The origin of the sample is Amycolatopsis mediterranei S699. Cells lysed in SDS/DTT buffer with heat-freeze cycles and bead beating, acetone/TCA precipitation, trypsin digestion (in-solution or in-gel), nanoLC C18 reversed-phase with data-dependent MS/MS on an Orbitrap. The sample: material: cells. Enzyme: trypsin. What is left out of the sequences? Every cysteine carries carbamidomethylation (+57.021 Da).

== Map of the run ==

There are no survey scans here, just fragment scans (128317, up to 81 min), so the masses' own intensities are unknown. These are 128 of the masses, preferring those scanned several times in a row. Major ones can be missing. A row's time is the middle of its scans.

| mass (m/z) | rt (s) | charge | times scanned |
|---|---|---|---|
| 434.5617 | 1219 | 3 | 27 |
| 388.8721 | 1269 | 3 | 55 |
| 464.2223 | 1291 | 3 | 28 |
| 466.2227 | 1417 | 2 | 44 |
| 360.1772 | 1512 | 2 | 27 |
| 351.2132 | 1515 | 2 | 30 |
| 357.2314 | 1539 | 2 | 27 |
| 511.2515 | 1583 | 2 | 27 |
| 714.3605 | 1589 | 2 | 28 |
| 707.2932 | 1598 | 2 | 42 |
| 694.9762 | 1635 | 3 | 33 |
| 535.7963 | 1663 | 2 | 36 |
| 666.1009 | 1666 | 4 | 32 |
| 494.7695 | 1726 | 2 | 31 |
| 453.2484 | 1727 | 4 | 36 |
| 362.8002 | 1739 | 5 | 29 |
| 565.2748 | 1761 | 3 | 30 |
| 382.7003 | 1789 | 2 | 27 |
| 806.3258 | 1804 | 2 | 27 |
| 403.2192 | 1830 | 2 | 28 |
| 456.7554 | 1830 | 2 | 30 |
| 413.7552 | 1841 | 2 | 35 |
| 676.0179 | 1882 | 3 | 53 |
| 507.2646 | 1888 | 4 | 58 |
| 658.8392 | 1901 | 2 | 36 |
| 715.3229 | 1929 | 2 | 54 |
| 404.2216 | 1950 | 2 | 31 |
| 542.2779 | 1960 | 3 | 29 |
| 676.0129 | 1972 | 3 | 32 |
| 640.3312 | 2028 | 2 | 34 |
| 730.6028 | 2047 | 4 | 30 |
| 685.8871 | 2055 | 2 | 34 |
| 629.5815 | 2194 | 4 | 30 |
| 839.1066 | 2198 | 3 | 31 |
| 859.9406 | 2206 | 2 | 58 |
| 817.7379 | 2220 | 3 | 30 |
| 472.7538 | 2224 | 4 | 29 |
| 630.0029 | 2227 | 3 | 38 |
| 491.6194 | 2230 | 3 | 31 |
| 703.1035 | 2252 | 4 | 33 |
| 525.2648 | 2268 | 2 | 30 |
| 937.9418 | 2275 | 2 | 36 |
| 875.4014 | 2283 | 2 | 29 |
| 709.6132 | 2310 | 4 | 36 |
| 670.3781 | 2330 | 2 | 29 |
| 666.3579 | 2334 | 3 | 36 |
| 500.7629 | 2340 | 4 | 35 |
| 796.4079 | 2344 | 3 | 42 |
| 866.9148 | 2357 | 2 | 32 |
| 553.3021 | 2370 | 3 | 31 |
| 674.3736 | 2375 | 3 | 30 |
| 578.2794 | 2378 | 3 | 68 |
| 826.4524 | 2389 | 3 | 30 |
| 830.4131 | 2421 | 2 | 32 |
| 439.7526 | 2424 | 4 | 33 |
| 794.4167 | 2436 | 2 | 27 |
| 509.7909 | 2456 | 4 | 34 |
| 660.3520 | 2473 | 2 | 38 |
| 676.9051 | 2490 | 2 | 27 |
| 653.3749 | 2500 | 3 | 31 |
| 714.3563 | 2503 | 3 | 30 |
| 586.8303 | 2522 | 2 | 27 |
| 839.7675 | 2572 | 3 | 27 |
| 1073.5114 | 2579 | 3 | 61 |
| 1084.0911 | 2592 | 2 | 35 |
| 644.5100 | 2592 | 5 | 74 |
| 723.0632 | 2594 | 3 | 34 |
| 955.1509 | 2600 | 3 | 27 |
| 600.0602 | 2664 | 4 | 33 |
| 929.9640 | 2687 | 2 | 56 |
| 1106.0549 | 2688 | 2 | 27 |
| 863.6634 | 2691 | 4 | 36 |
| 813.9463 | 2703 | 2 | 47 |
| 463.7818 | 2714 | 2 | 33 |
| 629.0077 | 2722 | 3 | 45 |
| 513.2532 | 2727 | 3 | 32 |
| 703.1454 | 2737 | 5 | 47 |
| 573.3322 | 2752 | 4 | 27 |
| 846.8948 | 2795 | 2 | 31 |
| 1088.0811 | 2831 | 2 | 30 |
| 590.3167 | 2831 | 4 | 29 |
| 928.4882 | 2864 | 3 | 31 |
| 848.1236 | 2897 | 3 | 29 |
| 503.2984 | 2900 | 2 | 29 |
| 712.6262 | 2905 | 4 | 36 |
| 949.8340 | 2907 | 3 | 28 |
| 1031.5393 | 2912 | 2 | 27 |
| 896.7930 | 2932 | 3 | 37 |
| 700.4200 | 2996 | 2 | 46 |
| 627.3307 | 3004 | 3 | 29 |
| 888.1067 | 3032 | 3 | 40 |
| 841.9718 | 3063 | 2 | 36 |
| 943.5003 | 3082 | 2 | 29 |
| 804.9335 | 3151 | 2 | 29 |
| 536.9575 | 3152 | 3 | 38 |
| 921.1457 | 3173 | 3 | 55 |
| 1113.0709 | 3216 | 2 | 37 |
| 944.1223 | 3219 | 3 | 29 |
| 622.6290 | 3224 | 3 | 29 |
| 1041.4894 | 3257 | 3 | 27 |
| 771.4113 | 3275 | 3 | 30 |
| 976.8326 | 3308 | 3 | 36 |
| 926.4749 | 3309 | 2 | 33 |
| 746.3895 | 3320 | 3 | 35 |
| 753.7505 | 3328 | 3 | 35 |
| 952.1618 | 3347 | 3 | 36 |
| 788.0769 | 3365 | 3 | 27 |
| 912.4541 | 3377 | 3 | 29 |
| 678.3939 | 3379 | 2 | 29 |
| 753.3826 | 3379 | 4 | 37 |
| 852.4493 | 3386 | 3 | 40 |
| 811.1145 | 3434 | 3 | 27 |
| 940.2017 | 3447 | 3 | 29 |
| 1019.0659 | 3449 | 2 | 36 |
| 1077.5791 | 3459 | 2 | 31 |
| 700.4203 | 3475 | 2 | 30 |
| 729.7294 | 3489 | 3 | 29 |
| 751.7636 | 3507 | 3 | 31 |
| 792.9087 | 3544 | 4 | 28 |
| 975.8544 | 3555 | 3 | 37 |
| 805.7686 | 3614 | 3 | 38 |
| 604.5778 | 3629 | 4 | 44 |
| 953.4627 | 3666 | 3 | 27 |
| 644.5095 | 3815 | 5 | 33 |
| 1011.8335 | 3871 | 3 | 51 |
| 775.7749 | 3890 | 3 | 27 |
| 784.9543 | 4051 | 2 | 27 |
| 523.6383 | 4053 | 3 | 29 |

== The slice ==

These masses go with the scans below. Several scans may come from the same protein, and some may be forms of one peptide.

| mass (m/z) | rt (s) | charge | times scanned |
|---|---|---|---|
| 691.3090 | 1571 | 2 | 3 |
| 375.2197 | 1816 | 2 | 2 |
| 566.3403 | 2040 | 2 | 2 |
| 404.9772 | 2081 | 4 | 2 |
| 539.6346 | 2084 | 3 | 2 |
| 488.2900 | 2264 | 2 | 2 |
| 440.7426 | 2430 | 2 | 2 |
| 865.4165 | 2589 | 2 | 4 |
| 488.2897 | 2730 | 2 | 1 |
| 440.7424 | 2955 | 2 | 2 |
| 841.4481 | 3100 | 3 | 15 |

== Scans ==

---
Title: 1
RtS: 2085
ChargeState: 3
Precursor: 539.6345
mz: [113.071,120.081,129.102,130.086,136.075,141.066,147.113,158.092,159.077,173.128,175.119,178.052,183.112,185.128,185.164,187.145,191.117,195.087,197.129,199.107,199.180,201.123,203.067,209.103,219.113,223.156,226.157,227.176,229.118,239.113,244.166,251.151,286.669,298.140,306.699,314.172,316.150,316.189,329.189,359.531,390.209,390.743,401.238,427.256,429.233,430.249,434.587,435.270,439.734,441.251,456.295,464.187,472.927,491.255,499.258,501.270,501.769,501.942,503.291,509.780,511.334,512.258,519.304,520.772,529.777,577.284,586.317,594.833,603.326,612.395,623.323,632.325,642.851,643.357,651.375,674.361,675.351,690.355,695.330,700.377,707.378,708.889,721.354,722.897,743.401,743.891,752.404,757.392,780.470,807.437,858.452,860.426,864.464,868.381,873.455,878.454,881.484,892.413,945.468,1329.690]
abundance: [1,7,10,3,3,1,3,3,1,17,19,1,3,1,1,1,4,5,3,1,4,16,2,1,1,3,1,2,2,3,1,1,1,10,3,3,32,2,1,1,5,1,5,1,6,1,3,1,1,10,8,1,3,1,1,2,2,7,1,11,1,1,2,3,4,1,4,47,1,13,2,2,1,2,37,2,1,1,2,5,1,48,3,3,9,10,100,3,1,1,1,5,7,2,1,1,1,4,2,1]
Assignments: 175.119 -> y(1), 456.295 -> y(4), 612.395 -> y(5), 306.699 -> y(5)++, 441.251 -> y(8)++, 509.780 -> y(9)++, 594.833 -> y(11)++, 651.375 -> y(12)++, 434.587 -> y(12)+++, 708.889 -> y(13)++, 472.927 -> y(13)+++, 752.404 -> y(14)++, 501.942 -> y(14)+++, 201.123 -> b(2), 316.150 -> b(3), 429.233 -> b(4), 1329.690 -> b(13), 158.092 -> y(1)-NH3, 864.464 -> y(8)-NH3, 501.270 -> y(9)-NH3++, 529.777 -> y(10)-NH3++, 586.317 -> y(11)-NH3++, 700.377 -> y(13)-NH3++, 743.401 -> y(14)-H2O++, 743.891 -> y(14)-NH3++, 183.112 -> b(2)-H2O, 298.140 -> b(3)-H2O, 173.128 -> a(2), 401.238 -> a(4), 185.128 -> int(AL), 195.087 -> int(GH), 199.180 -> int(LI-CO), 203.067 -> int(SD), 227.176 -> int(LI), 229.118 -> int(DL), 501.769 -> y(9)-NH3++ M+1
Best hit: ISDLIGHGPDRPALR
Match confidence: 99%

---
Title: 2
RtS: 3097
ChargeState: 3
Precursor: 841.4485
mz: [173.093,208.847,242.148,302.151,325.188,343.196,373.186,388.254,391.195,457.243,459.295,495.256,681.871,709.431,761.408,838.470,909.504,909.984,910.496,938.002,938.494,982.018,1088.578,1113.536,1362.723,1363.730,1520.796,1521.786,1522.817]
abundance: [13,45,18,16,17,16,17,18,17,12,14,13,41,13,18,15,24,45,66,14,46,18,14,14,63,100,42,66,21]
Assignments: 388.254 -> y(4), 459.295 -> y(5), 709.431 -> y(7), 838.470 -> y(8), 909.504 -> y(9), 1362.723 -> y(13), 681.871 -> y(13)++, 1520.796 -> y(15), 938.002 -> y(19)++, 242.148 -> b(3), 343.196 -> b(4), 325.188 -> b(4)-H2O, 391.195 -> int(ATFA), 1363.730 -> y(13) M+1
Best hit: AVATFASGPTVGTPEQVAEHLAALGK
Match confidence: 90%

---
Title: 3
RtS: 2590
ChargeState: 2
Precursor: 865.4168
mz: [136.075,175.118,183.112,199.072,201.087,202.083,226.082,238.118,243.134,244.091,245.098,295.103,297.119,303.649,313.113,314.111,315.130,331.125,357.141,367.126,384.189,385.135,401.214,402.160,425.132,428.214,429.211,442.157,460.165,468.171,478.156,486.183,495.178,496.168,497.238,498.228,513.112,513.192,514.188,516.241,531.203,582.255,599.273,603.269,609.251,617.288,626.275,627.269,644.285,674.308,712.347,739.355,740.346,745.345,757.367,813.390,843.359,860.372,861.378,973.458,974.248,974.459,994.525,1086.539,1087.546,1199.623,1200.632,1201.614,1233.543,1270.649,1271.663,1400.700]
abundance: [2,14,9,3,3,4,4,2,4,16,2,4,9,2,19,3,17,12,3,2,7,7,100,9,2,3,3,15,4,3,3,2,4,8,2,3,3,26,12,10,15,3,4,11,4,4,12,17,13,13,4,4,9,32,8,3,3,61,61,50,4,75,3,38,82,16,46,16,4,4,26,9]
Assignments: 175.118 -> y(1), 401.214 -> y(3), 516.241 -> y(4), 603.269 -> y(5), 674.308 -> y(6), 745.345 -> y(7), 860.372 -> y(8), 973.458 -> y(9), 1086.539 -> y(10), 1199.623 -> y(11), 1270.649 -> y(12), 331.125 -> b(3), 460.165 -> b(4), 531.203 -> b(5), 644.285 -> b(6), 757.367 -> b(7), 384.189 -> y(3)-NH3, 498.228 -> y(4)-H2O, 199.072 -> b(2)-H2O, 313.113 -> b(3)-H2O, 442.157 -> b(4)-H2O, 513.192 -> b(5)-H2O, 626.275 -> b(6)-H2O, 627.269 -> b(6)-NH3, 739.355 -> b(7)-H2O, 740.346 -> b(7)-NH3, 201.087 -> int(EA), 202.083 -> int(SN), 226.082 -> int(NE-H2O), 244.091 -> int(NE), 297.119 -> int(NEA-H2O), 315.130 -> int(NEA), 402.160 -> int(SNEA), 428.214 -> int(NEAL), 861.378 -> y(8) M+1
Best hit: ESNEALLIDAASDPER
Match confidence: 98%

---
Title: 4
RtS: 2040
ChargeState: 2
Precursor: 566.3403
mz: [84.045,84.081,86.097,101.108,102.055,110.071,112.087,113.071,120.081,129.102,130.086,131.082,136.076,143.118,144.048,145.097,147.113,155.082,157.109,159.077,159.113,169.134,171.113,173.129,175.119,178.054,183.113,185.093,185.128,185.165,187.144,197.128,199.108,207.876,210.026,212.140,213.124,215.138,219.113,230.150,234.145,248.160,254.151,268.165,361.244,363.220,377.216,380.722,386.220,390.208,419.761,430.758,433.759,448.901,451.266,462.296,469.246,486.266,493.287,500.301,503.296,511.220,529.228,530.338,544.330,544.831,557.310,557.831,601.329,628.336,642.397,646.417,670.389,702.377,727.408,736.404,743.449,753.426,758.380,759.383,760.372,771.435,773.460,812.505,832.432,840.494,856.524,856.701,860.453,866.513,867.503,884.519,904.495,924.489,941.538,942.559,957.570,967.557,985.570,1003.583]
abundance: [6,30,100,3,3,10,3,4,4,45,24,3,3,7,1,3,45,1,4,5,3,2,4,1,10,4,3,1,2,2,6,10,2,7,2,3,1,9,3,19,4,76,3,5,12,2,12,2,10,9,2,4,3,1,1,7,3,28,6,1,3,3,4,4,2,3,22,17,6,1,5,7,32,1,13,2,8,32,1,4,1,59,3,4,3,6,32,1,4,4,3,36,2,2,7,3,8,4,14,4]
Assignments: 147.113 -> y(1), 248.160 -> y(2), 361.244 -> y(3), 462.296 -> y(4), 646.417 -> y(6), 486.266 -> b(4), 670.389 -> b(6), 771.435 -> b(7), 386.220 -> b(7)++, 884.519 -> b(8), 985.570 -> b(9), 493.287 -> b(9)++, 129.102 -> y(1)-H2O, 130.086 -> y(1)-NH3, 230.150 -> y(2)-H2O, 753.426 -> b(7)-H2O, 377.216 -> b(7)-H2O++, 866.513 -> b(8)-H2O, 433.759 -> b(8)-H2O++, 967.557 -> b(9)-H2O, 642.397 -> a(6), 856.524 -> a(8), 957.570 -> a(9), 557.831 -> p-NH3++, 185.128 -> int(AL), 187.144 -> int(TL-CO), 197.128 -> int(TL-H2O), 215.138 -> int(TL), 84.081 -> immonium K-NH3, 86.097 -> immonium L/I, 101.108 -> immonium K, 112.087 -> immonium R-NH3
Best hit: RTLDALTITK
Match confidence: 99%

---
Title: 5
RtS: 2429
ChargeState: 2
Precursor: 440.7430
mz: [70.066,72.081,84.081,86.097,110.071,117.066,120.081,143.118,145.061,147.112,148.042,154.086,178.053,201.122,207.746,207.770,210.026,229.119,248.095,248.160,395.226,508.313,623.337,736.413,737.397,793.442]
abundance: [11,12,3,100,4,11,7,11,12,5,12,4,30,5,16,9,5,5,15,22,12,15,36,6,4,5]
Assignments: 147.112 -> y(1), 248.160 -> y(2), 395.226 -> y(3), 508.313 -> y(4), 623.337 -> y(5), 736.413 -> y(6), 793.442 -> y(7), 145.061 -> b(2), 117.066 -> a(2), 201.122 -> int(ID-CO), 229.119 -> int(ID), 84.081 -> immonium K-NH3, 86.097 -> immonium L/I, 120.081 -> immonium F
Best hit: SGIDLFTK
Match confidence: 99%

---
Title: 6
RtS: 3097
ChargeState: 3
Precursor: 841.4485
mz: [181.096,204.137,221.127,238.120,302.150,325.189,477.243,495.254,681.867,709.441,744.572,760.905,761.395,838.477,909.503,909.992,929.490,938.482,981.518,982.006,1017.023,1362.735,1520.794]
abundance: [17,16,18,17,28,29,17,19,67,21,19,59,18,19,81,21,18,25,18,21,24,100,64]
Same precursor as scan 2 and at about the same time. Recurring here: scan 2's y(7), y(8), y(9), y(13), y(13)++ and y(15).
Assignments: 204.137 -> y(2), 709.441 -> y(7), 838.477 -> y(8), 909.503 -> y(9), 1362.735 -> y(13), 681.867 -> y(13)++, 1520.794 -> y(15), 760.905 -> y(15)++, 981.518 -> y(20)++, 1017.023 -> y(21)++, 929.490 -> y(19)-NH3++, 325.189 -> b(4)-H2O
Best hit: AVATFASGPTVGTPEQVAEHLAALGK
Match confidence: 90%

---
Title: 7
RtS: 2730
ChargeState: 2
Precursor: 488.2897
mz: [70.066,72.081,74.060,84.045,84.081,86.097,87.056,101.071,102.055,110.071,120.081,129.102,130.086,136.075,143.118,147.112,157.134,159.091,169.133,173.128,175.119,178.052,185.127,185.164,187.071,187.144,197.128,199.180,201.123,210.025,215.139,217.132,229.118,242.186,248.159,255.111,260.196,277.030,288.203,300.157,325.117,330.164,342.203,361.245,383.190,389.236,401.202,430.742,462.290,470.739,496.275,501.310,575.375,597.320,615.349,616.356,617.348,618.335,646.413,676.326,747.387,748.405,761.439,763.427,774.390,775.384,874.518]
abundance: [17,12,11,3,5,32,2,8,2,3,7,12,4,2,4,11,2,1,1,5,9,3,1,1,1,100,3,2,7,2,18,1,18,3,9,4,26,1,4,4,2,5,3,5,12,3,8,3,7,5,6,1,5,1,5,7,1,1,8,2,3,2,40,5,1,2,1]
Compared with scan 4, this peptide measures about 156.10 Da lighter. The peaks in common include that scan's y(1), y(2), y(3), y(4) and y(6). Shifted by that mass: that scan's b(4) to 330.164 (b(3) here).
Assignments: 147.112 -> y(1), 248.159 -> y(2), 361.245 -> y(3), 462.290 -> y(4), 575.375 -> y(5), 646.413 -> y(6), 761.439 -> y(7), 874.518 -> y(8), 215.139 -> b(2), 330.164 -> b(3), 401.202 -> b(4), 129.102 -> y(1)-H2O, 130.086 -> y(1)-NH3, 197.128 -> b(2)-H2O, 383.190 -> b(4)-H2O, 496.275 -> b(5)-H2O, 597.320 -> b(6)-H2O, 74.060 -> a(1), 187.144 -> a(2), 157.134 -> int(AL-CO), 185.127 -> int(AL), 187.071 -> int(DA), 201.123 -> int(LD-CO), 229.118 -> int(LD), 300.157 -> int(LDA), 84.081 -> immonium K-NH3, 86.097 -> immonium L/I
Best hit: TLDALTITK
Match confidence: 99%

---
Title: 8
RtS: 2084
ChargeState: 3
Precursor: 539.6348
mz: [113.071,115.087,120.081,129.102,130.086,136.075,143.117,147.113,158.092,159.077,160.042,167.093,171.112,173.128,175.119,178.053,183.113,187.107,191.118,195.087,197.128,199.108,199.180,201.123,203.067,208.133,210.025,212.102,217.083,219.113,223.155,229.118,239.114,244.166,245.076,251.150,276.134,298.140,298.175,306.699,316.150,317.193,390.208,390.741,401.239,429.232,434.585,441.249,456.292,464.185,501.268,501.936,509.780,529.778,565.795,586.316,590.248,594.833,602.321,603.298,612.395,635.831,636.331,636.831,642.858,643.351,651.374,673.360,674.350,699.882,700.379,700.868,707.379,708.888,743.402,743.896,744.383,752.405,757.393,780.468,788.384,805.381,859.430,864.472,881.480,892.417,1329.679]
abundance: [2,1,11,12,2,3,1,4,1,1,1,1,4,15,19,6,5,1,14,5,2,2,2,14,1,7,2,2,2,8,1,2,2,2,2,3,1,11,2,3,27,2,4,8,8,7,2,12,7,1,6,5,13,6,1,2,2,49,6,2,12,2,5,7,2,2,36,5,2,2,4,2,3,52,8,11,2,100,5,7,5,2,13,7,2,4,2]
Same precursor as scan 1 and at about the same time. Recurring here: scan 1's y(8)++, y(9)++, y(11)++, y(12)++, y(12)+++, y(13)++, y(14)++ and y(14)+++.
Assignments: 175.119 -> y(1), 456.292 -> y(4), 612.395 -> y(5), 306.699 -> y(5)++, 441.249 -> y(8)++, 509.780 -> y(9)++, 594.833 -> y(11)++, 651.374 -> y(12)++, 434.585 -> y(12)+++, 708.888 -> y(13)++, 752.405 -> y(14)++, 501.936 -> y(14)+++, 201.123 -> b(2), 316.150 -> b(3), 429.232 -> b(4), 1329.679 -> b(13), 158.092 -> y(1)-NH3, 864.472 -> y(8)-NH3, 501.268 -> y(9)-NH3++, 529.778 -> y(10)-NH3++, 586.316 -> y(11)-NH3++, 642.858 -> y(12)-NH3++, 699.882 -> y(13)-H2O++, 700.379 -> y(13)-NH3++, 743.402 -> y(14)-H2O++, 743.896 -> y(14)-NH3++, 183.113 -> b(2)-H2O, 298.140 -> b(3)-H2O, 173.128 -> a(2), 401.239 -> a(4), 143.117 -> int(IG-CO), 167.093 -> int(GH-CO), 171.112 -> int(IG), 195.087 -> int(GH), 203.067 -> int(SD), 229.118 -> int(DL)
Best hit: ISDLIGHGPDRPALR
Match confidence: 99%

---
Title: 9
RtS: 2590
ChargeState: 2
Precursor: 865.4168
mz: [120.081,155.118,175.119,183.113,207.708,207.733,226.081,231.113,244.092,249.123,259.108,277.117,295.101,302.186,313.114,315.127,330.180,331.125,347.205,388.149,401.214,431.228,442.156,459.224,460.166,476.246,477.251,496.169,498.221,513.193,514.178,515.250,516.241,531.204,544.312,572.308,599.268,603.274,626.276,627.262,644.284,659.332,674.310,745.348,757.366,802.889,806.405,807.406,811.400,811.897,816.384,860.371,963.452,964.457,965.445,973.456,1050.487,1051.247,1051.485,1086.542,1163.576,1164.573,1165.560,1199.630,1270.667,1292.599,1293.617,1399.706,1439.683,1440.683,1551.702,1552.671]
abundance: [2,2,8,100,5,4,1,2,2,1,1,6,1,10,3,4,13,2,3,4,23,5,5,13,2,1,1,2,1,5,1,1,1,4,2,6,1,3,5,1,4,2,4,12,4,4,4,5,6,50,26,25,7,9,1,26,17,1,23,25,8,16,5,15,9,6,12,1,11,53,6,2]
The same precursor as scan 3 and at about the same time. The peaks in common include scan 3's y(5), y(6), y(7), y(8), y(9), y(10), y(11) and y(12).
Assignments: 175.119 -> y(1), 401.214 -> y(3), 516.241 -> y(4), 603.274 -> y(5), 674.310 -> y(6), 745.348 -> y(7), 860.371 -> y(8), 973.456 -> y(9), 1086.542 -> y(10), 1199.630 -> y(11), 1270.667 -> y(12), 1399.706 -> y(13), 331.125 -> b(3), 460.166 -> b(4), 531.204 -> b(5), 644.284 -> b(6), 757.366 -> b(7), 313.114 -> b(3)-H2O, 442.156 -> b(4)-H2O, 513.193 -> b(5)-H2O, 514.178 -> b(5)-NH3, 626.276 -> b(6)-H2O, 627.262 -> b(6)-NH3, 315.127 -> int(NEA)
Best hit: ESNEALLIDAASDPER
Match confidence: 98%

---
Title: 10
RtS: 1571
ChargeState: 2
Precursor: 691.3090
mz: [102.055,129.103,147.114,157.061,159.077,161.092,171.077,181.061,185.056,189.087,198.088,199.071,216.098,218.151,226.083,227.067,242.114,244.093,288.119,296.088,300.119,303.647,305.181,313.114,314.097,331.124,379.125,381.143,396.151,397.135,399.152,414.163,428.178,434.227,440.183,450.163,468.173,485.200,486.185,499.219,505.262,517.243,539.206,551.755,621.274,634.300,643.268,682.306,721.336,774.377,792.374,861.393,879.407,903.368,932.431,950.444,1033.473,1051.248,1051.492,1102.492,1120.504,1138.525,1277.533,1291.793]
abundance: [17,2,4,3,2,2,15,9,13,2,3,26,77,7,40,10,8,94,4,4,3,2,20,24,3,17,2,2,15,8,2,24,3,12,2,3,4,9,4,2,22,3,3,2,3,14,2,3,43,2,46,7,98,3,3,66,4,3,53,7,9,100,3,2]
Assignments: none
Best hit: no peptide assigned

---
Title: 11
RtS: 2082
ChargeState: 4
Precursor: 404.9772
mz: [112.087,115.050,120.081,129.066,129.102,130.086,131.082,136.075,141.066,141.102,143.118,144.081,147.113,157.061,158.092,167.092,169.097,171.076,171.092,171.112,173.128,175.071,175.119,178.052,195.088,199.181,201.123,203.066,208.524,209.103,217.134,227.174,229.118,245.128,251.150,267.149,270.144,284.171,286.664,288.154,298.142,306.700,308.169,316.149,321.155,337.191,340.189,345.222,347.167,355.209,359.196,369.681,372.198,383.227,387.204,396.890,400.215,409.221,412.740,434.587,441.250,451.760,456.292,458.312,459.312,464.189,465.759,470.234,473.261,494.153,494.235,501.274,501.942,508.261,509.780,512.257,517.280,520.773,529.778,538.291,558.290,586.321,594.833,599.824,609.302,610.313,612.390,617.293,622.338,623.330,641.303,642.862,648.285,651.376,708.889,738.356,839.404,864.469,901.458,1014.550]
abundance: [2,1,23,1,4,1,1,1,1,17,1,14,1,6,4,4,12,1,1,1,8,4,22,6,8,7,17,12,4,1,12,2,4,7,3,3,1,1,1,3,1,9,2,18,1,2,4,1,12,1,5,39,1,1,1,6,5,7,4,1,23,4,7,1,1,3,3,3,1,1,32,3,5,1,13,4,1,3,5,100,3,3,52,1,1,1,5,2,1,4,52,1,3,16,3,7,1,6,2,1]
The same neutral mass as scan 1, in a different charge state and at about the same time. Recurring here: that scan's y(5)++, y(8)++, y(9)++, y(11)++, y(12)++, y(12)+++, y(13)++ and y(14)+++.
Assignments: 175.119 -> y(1), 456.292 -> y(4), 612.390 -> y(5), 306.700 -> y(5)++, 412.740 -> y(7)++, 441.250 -> y(8)++, 509.780 -> y(9)++, 340.189 -> y(9)+++, 538.291 -> y(10)++, 359.196 -> y(10)+++, 594.833 -> y(11)++, 396.890 -> y(11)+++, 651.376 -> y(12)++, 434.587 -> y(12)+++, 708.889 -> y(13)++, 501.942 -> y(14)+++, 201.123 -> b(2), 316.149 -> b(3), 158.092 -> y(1)-NH3, 355.209 -> y(6)-H2O++, 864.469 -> y(8)-NH3, 529.778 -> y(10)-NH3++, 586.321 -> y(11)-NH3++, 642.862 -> y(12)-NH3++, 298.142 -> b(3)-H2O, 173.128 -> a(2), 288.154 -> a(3), 143.118 -> int(IG-CO), 167.092 -> int(GH-CO), 171.112 -> int(IG), 175.071 -> int(SD-CO), 195.088 -> int(GH), 199.181 -> int(LI-CO), 203.066 -> int(SD), 227.174 -> int(LI), 229.118 -> int(DL), 308.169 -> int(IGH), 112.087 -> immonium R-NH3
Best hit: ISDLIGHGPDRPALR
Match confidence: 99%
Looks chimeric with: APFFGDR, charge 2, m/z 405.20; its peaks: 169.097 -> b(2), 347.167 -> y(3), 494.235 -> y(4), 641.303 -> y(5), 738.356 -> y(6)

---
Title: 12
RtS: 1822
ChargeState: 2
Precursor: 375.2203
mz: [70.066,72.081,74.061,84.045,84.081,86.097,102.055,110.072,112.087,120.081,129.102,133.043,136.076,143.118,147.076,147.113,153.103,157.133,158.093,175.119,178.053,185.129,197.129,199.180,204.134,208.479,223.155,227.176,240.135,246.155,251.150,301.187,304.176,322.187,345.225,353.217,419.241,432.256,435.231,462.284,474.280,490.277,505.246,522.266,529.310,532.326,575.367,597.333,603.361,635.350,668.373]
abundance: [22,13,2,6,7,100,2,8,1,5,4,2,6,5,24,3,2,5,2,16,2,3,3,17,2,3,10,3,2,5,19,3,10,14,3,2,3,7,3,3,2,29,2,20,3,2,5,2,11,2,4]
Assignments: 147.076 -> y(2), 251.150 -> b(2), 322.187 -> b(3), 419.241 -> b(4), 490.277 -> b(5), 603.361 -> b(6), 304.176 -> b(3)-H2O, 223.155 -> a(2), 462.284 -> a(5), 575.367 -> a(6), 157.133 -> int(IA-CO), 185.129 -> int(IA), 240.135 -> int(APA), 353.217 -> int(IAPA), 70.066 -> immonium P, 86.097 -> immonium L/I, 110.072 -> immonium H
Best hit: HIAPALAG
Match confidence: 95%

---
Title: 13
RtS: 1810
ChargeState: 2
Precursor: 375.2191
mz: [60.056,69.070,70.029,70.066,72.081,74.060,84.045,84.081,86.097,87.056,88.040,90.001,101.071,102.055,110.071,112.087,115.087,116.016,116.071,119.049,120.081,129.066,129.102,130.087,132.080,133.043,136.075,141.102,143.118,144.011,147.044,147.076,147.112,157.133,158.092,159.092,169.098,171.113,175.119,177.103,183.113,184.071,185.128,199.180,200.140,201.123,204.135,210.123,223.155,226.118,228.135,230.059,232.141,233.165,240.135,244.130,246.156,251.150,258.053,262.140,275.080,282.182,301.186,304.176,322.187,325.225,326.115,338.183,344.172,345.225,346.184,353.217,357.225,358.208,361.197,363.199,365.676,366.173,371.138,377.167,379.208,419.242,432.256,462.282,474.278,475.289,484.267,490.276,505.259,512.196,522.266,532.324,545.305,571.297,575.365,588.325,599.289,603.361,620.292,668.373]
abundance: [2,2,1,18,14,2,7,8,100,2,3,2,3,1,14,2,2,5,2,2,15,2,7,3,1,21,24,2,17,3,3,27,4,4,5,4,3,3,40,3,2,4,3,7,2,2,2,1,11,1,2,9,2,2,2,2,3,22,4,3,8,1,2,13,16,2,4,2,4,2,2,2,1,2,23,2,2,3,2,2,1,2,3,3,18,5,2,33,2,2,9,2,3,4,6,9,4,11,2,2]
The same precursor as scan 12 and at about the same time. Recurring here: that scan's b(2), b(3), b(4), b(5), b(6) and y(2).
Assignments: 147.076 -> y(2), 251.150 -> b(2), 322.187 -> b(3), 419.242 -> b(4), 210.123 -> b(4)++, 490.276 -> b(5), 603.361 -> b(6), 129.066 -> y(2)-H2O, 304.176 -> b(3)-H2O, 223.155 -> a(2), 462.282 -> a(5), 575.365 -> a(6), 240.135 -> int(APA), 282.182 -> int(IAP), 353.217 -> int(IAPA), 70.066 -> immonium P, 86.097 -> immonium L/I, 110.071 -> immonium H
Best hit: HIAPALAG
Match confidence: 85%
Could also be: other (15%)

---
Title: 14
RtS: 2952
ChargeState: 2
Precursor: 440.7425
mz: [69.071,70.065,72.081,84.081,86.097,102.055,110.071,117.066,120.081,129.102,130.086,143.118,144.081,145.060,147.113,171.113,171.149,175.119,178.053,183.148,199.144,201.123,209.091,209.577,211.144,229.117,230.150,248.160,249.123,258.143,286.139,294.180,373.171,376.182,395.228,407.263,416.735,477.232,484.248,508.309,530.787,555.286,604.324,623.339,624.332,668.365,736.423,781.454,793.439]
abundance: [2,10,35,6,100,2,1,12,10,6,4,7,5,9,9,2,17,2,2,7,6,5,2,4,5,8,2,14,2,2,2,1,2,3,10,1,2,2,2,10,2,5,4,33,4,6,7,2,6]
The same precursor as scan 5, but 9 min later. Shared peaks include scan 5's b(2), y(1), y(2), y(3), y(4), y(5), y(6) and y(7).
Assignments: 147.113 -> y(1), 248.160 -> y(2), 395.228 -> y(3), 508.309 -> y(4), 623.339 -> y(5), 736.423 -> y(6), 793.439 -> y(7), 145.060 -> b(2), 258.143 -> b(3), 373.171 -> b(4), 129.102 -> y(1)-H2O, 130.086 -> y(1)-NH3, 117.066 -> a(2), 230.150 -> a(3), 143.118 -> int(GI-CO), 171.113 -> int(GI), 201.123 -> int(ID-CO), 229.117 -> int(ID), 249.123 -> int(FT), 286.139 -> int(GID), 477.232 -> int(DLFT), 84.081 -> immonium K-NH3, 86.097 -> immonium L/I, 120.081 -> immonium F
Best hit: SGIDLFTK
Match confidence: 99%

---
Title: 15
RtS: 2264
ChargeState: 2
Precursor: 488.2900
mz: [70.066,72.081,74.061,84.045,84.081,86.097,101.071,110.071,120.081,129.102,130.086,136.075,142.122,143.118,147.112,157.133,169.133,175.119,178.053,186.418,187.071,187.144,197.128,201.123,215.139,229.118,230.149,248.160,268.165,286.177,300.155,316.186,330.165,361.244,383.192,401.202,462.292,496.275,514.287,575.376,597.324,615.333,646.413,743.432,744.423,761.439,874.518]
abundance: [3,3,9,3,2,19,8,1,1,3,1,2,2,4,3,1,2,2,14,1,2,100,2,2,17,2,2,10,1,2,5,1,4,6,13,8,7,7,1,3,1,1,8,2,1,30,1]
The same precursor as scan 7, but 8 min earlier. The peaks in common include scan 7's y(1), y(2), y(3), y(4), y(5), y(6), y(7) and y(8).
Assignments: 147.112 -> y(1), 248.160 -> y(2), 361.244 -> y(3), 462.292 -> y(4), 575.376 -> y(5), 646.413 -> y(6), 761.439 -> y(7), 874.518 -> y(8), 215.139 -> b(2), 330.165 -> b(3), 401.202 -> b(4), 514.287 -> b(5), 615.333 -> b(6), 129.102 -> y(1)-H2O, 130.086 -> y(1)-NH3, 230.149 -> y(2)-H2O, 743.432 -> y(7)-H2O, 197.128 -> b(2)-H2O, 383.192 -> b(4)-H2O, 496.275 -> b(5)-H2O, 597.324 -> b(6)-H2O, 74.061 -> a(1), 187.144 -> a(2), 187.071 -> int(DA), 201.123 -> int(LD-CO), 229.118 -> int(LD), 268.165 -> int(ALT-H2O), 286.177 -> int(ALT), 300.155 -> int(LDA), 316.186 -> int(TIT), 84.081 -> immonium K-NH3, 86.097 -> immonium L/I
Best hit: TLDALTITK
Match confidence: 99%

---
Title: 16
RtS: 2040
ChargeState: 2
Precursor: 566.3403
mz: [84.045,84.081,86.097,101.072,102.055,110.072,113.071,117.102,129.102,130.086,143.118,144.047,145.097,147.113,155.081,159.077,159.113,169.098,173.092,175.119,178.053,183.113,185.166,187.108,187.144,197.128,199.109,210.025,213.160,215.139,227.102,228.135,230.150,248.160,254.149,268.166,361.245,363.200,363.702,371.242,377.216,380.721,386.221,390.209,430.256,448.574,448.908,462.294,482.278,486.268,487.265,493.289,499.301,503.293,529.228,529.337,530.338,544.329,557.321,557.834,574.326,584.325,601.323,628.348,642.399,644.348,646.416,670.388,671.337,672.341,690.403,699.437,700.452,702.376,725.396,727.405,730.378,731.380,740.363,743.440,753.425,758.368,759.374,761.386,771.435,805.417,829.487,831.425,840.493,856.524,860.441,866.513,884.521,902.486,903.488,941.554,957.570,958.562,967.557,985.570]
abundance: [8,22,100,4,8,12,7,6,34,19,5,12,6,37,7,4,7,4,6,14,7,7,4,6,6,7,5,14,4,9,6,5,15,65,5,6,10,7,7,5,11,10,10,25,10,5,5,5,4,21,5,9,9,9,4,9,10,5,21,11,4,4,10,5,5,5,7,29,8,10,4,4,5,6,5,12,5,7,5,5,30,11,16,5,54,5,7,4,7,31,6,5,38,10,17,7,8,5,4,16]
Same precursor as scan 4 and at about the same time. The peaks in common include that scan's b(8), b(9), b(9)++, y(1), y(2), y(3), y(4) and y(6).
Assignments: 147.113 -> y(1), 248.160 -> y(2), 361.245 -> y(3), 462.294 -> y(4), 646.416 -> y(6), 371.242 -> b(3), 486.268 -> b(4), 670.388 -> b(6), 771.435 -> b(7), 386.221 -> b(7)++, 884.521 -> b(8), 985.570 -> b(9), 493.289 -> b(9)++, 129.102 -> y(1)-H2O, 130.086 -> y(1)-NH3, 230.150 -> y(2)-H2O, 743.440 -> y(7)-H2O, 856.524 -> y(8)-H2O, 957.570 -> y(9)-H2O, 753.425 -> b(7)-H2O, 377.216 -> b(7)-H2O++, 866.513 -> b(8)-H2O, 967.557 -> b(9)-H2O, 642.399 -> a(6), 557.834 -> p-NH3++, 187.144 -> int(TL-CO), 197.128 -> int(TL-H2O), 215.139 -> int(TL), 84.081 -> immonium K-NH3, 86.097 -> immonium L/I
Best hit: RTLDALTITK
Match confidence: 99%

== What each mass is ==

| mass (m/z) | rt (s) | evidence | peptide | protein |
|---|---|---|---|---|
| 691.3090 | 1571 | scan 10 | unknown | - |
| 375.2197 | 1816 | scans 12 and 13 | HIAPALAG | Luciferase-like domain-containing protein (A0A9R0U6Z2) |
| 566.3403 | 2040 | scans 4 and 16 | RTLDALTITK | Beta-lactamase class B (A0A9R0UBG7) |
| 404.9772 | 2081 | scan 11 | ISDLIGHGPDRPALR | Beta-lactamase class B (A0A9R0UBG7) |
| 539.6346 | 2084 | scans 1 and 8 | ISDLIGHGPDRPALR | Beta-lactamase class B (A0A9R0UBG7) |
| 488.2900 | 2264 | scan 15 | TLDALTITK | Beta-lactamase class B (A0A9R0UBG7) |
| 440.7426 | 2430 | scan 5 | SGIDLFTK | Luciferase-like domain-containing protein (A0A9R0U6Z2) |
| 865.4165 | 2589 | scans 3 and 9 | ESNEALLIDAASDPER | Beta-lactamase class B (A0A9R0UBG7) |
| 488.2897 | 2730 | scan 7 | TLDALTITK | Beta-lactamase class B (A0A9R0UBG7) |
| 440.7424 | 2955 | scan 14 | SGIDLFTK | Luciferase-like domain-containing protein (A0A9R0U6Z2) |
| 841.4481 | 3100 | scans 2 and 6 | AVATFASGPTVGTPEQVAEHLAALGK | Luciferase-like domain-containing protein (A0A9R0U6Z2) |

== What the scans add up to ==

- Scans 1, 3, 4, 7, 8, 9, 11, 15 and 16: 4 peptides of Beta-lactamase class B (RAM_31190, A0A9R0UBG7). These scans cover residues 20-29 and 46-76 of its 225 residues.
- Scans 2, 5, 6, 12, 13 and 14: 3 peptides of Luciferase-like domain-containing protein (RAM_08170, A0A9R0U6Z2). These scans cover residues 271-296 and 314-329 of its 329 residues.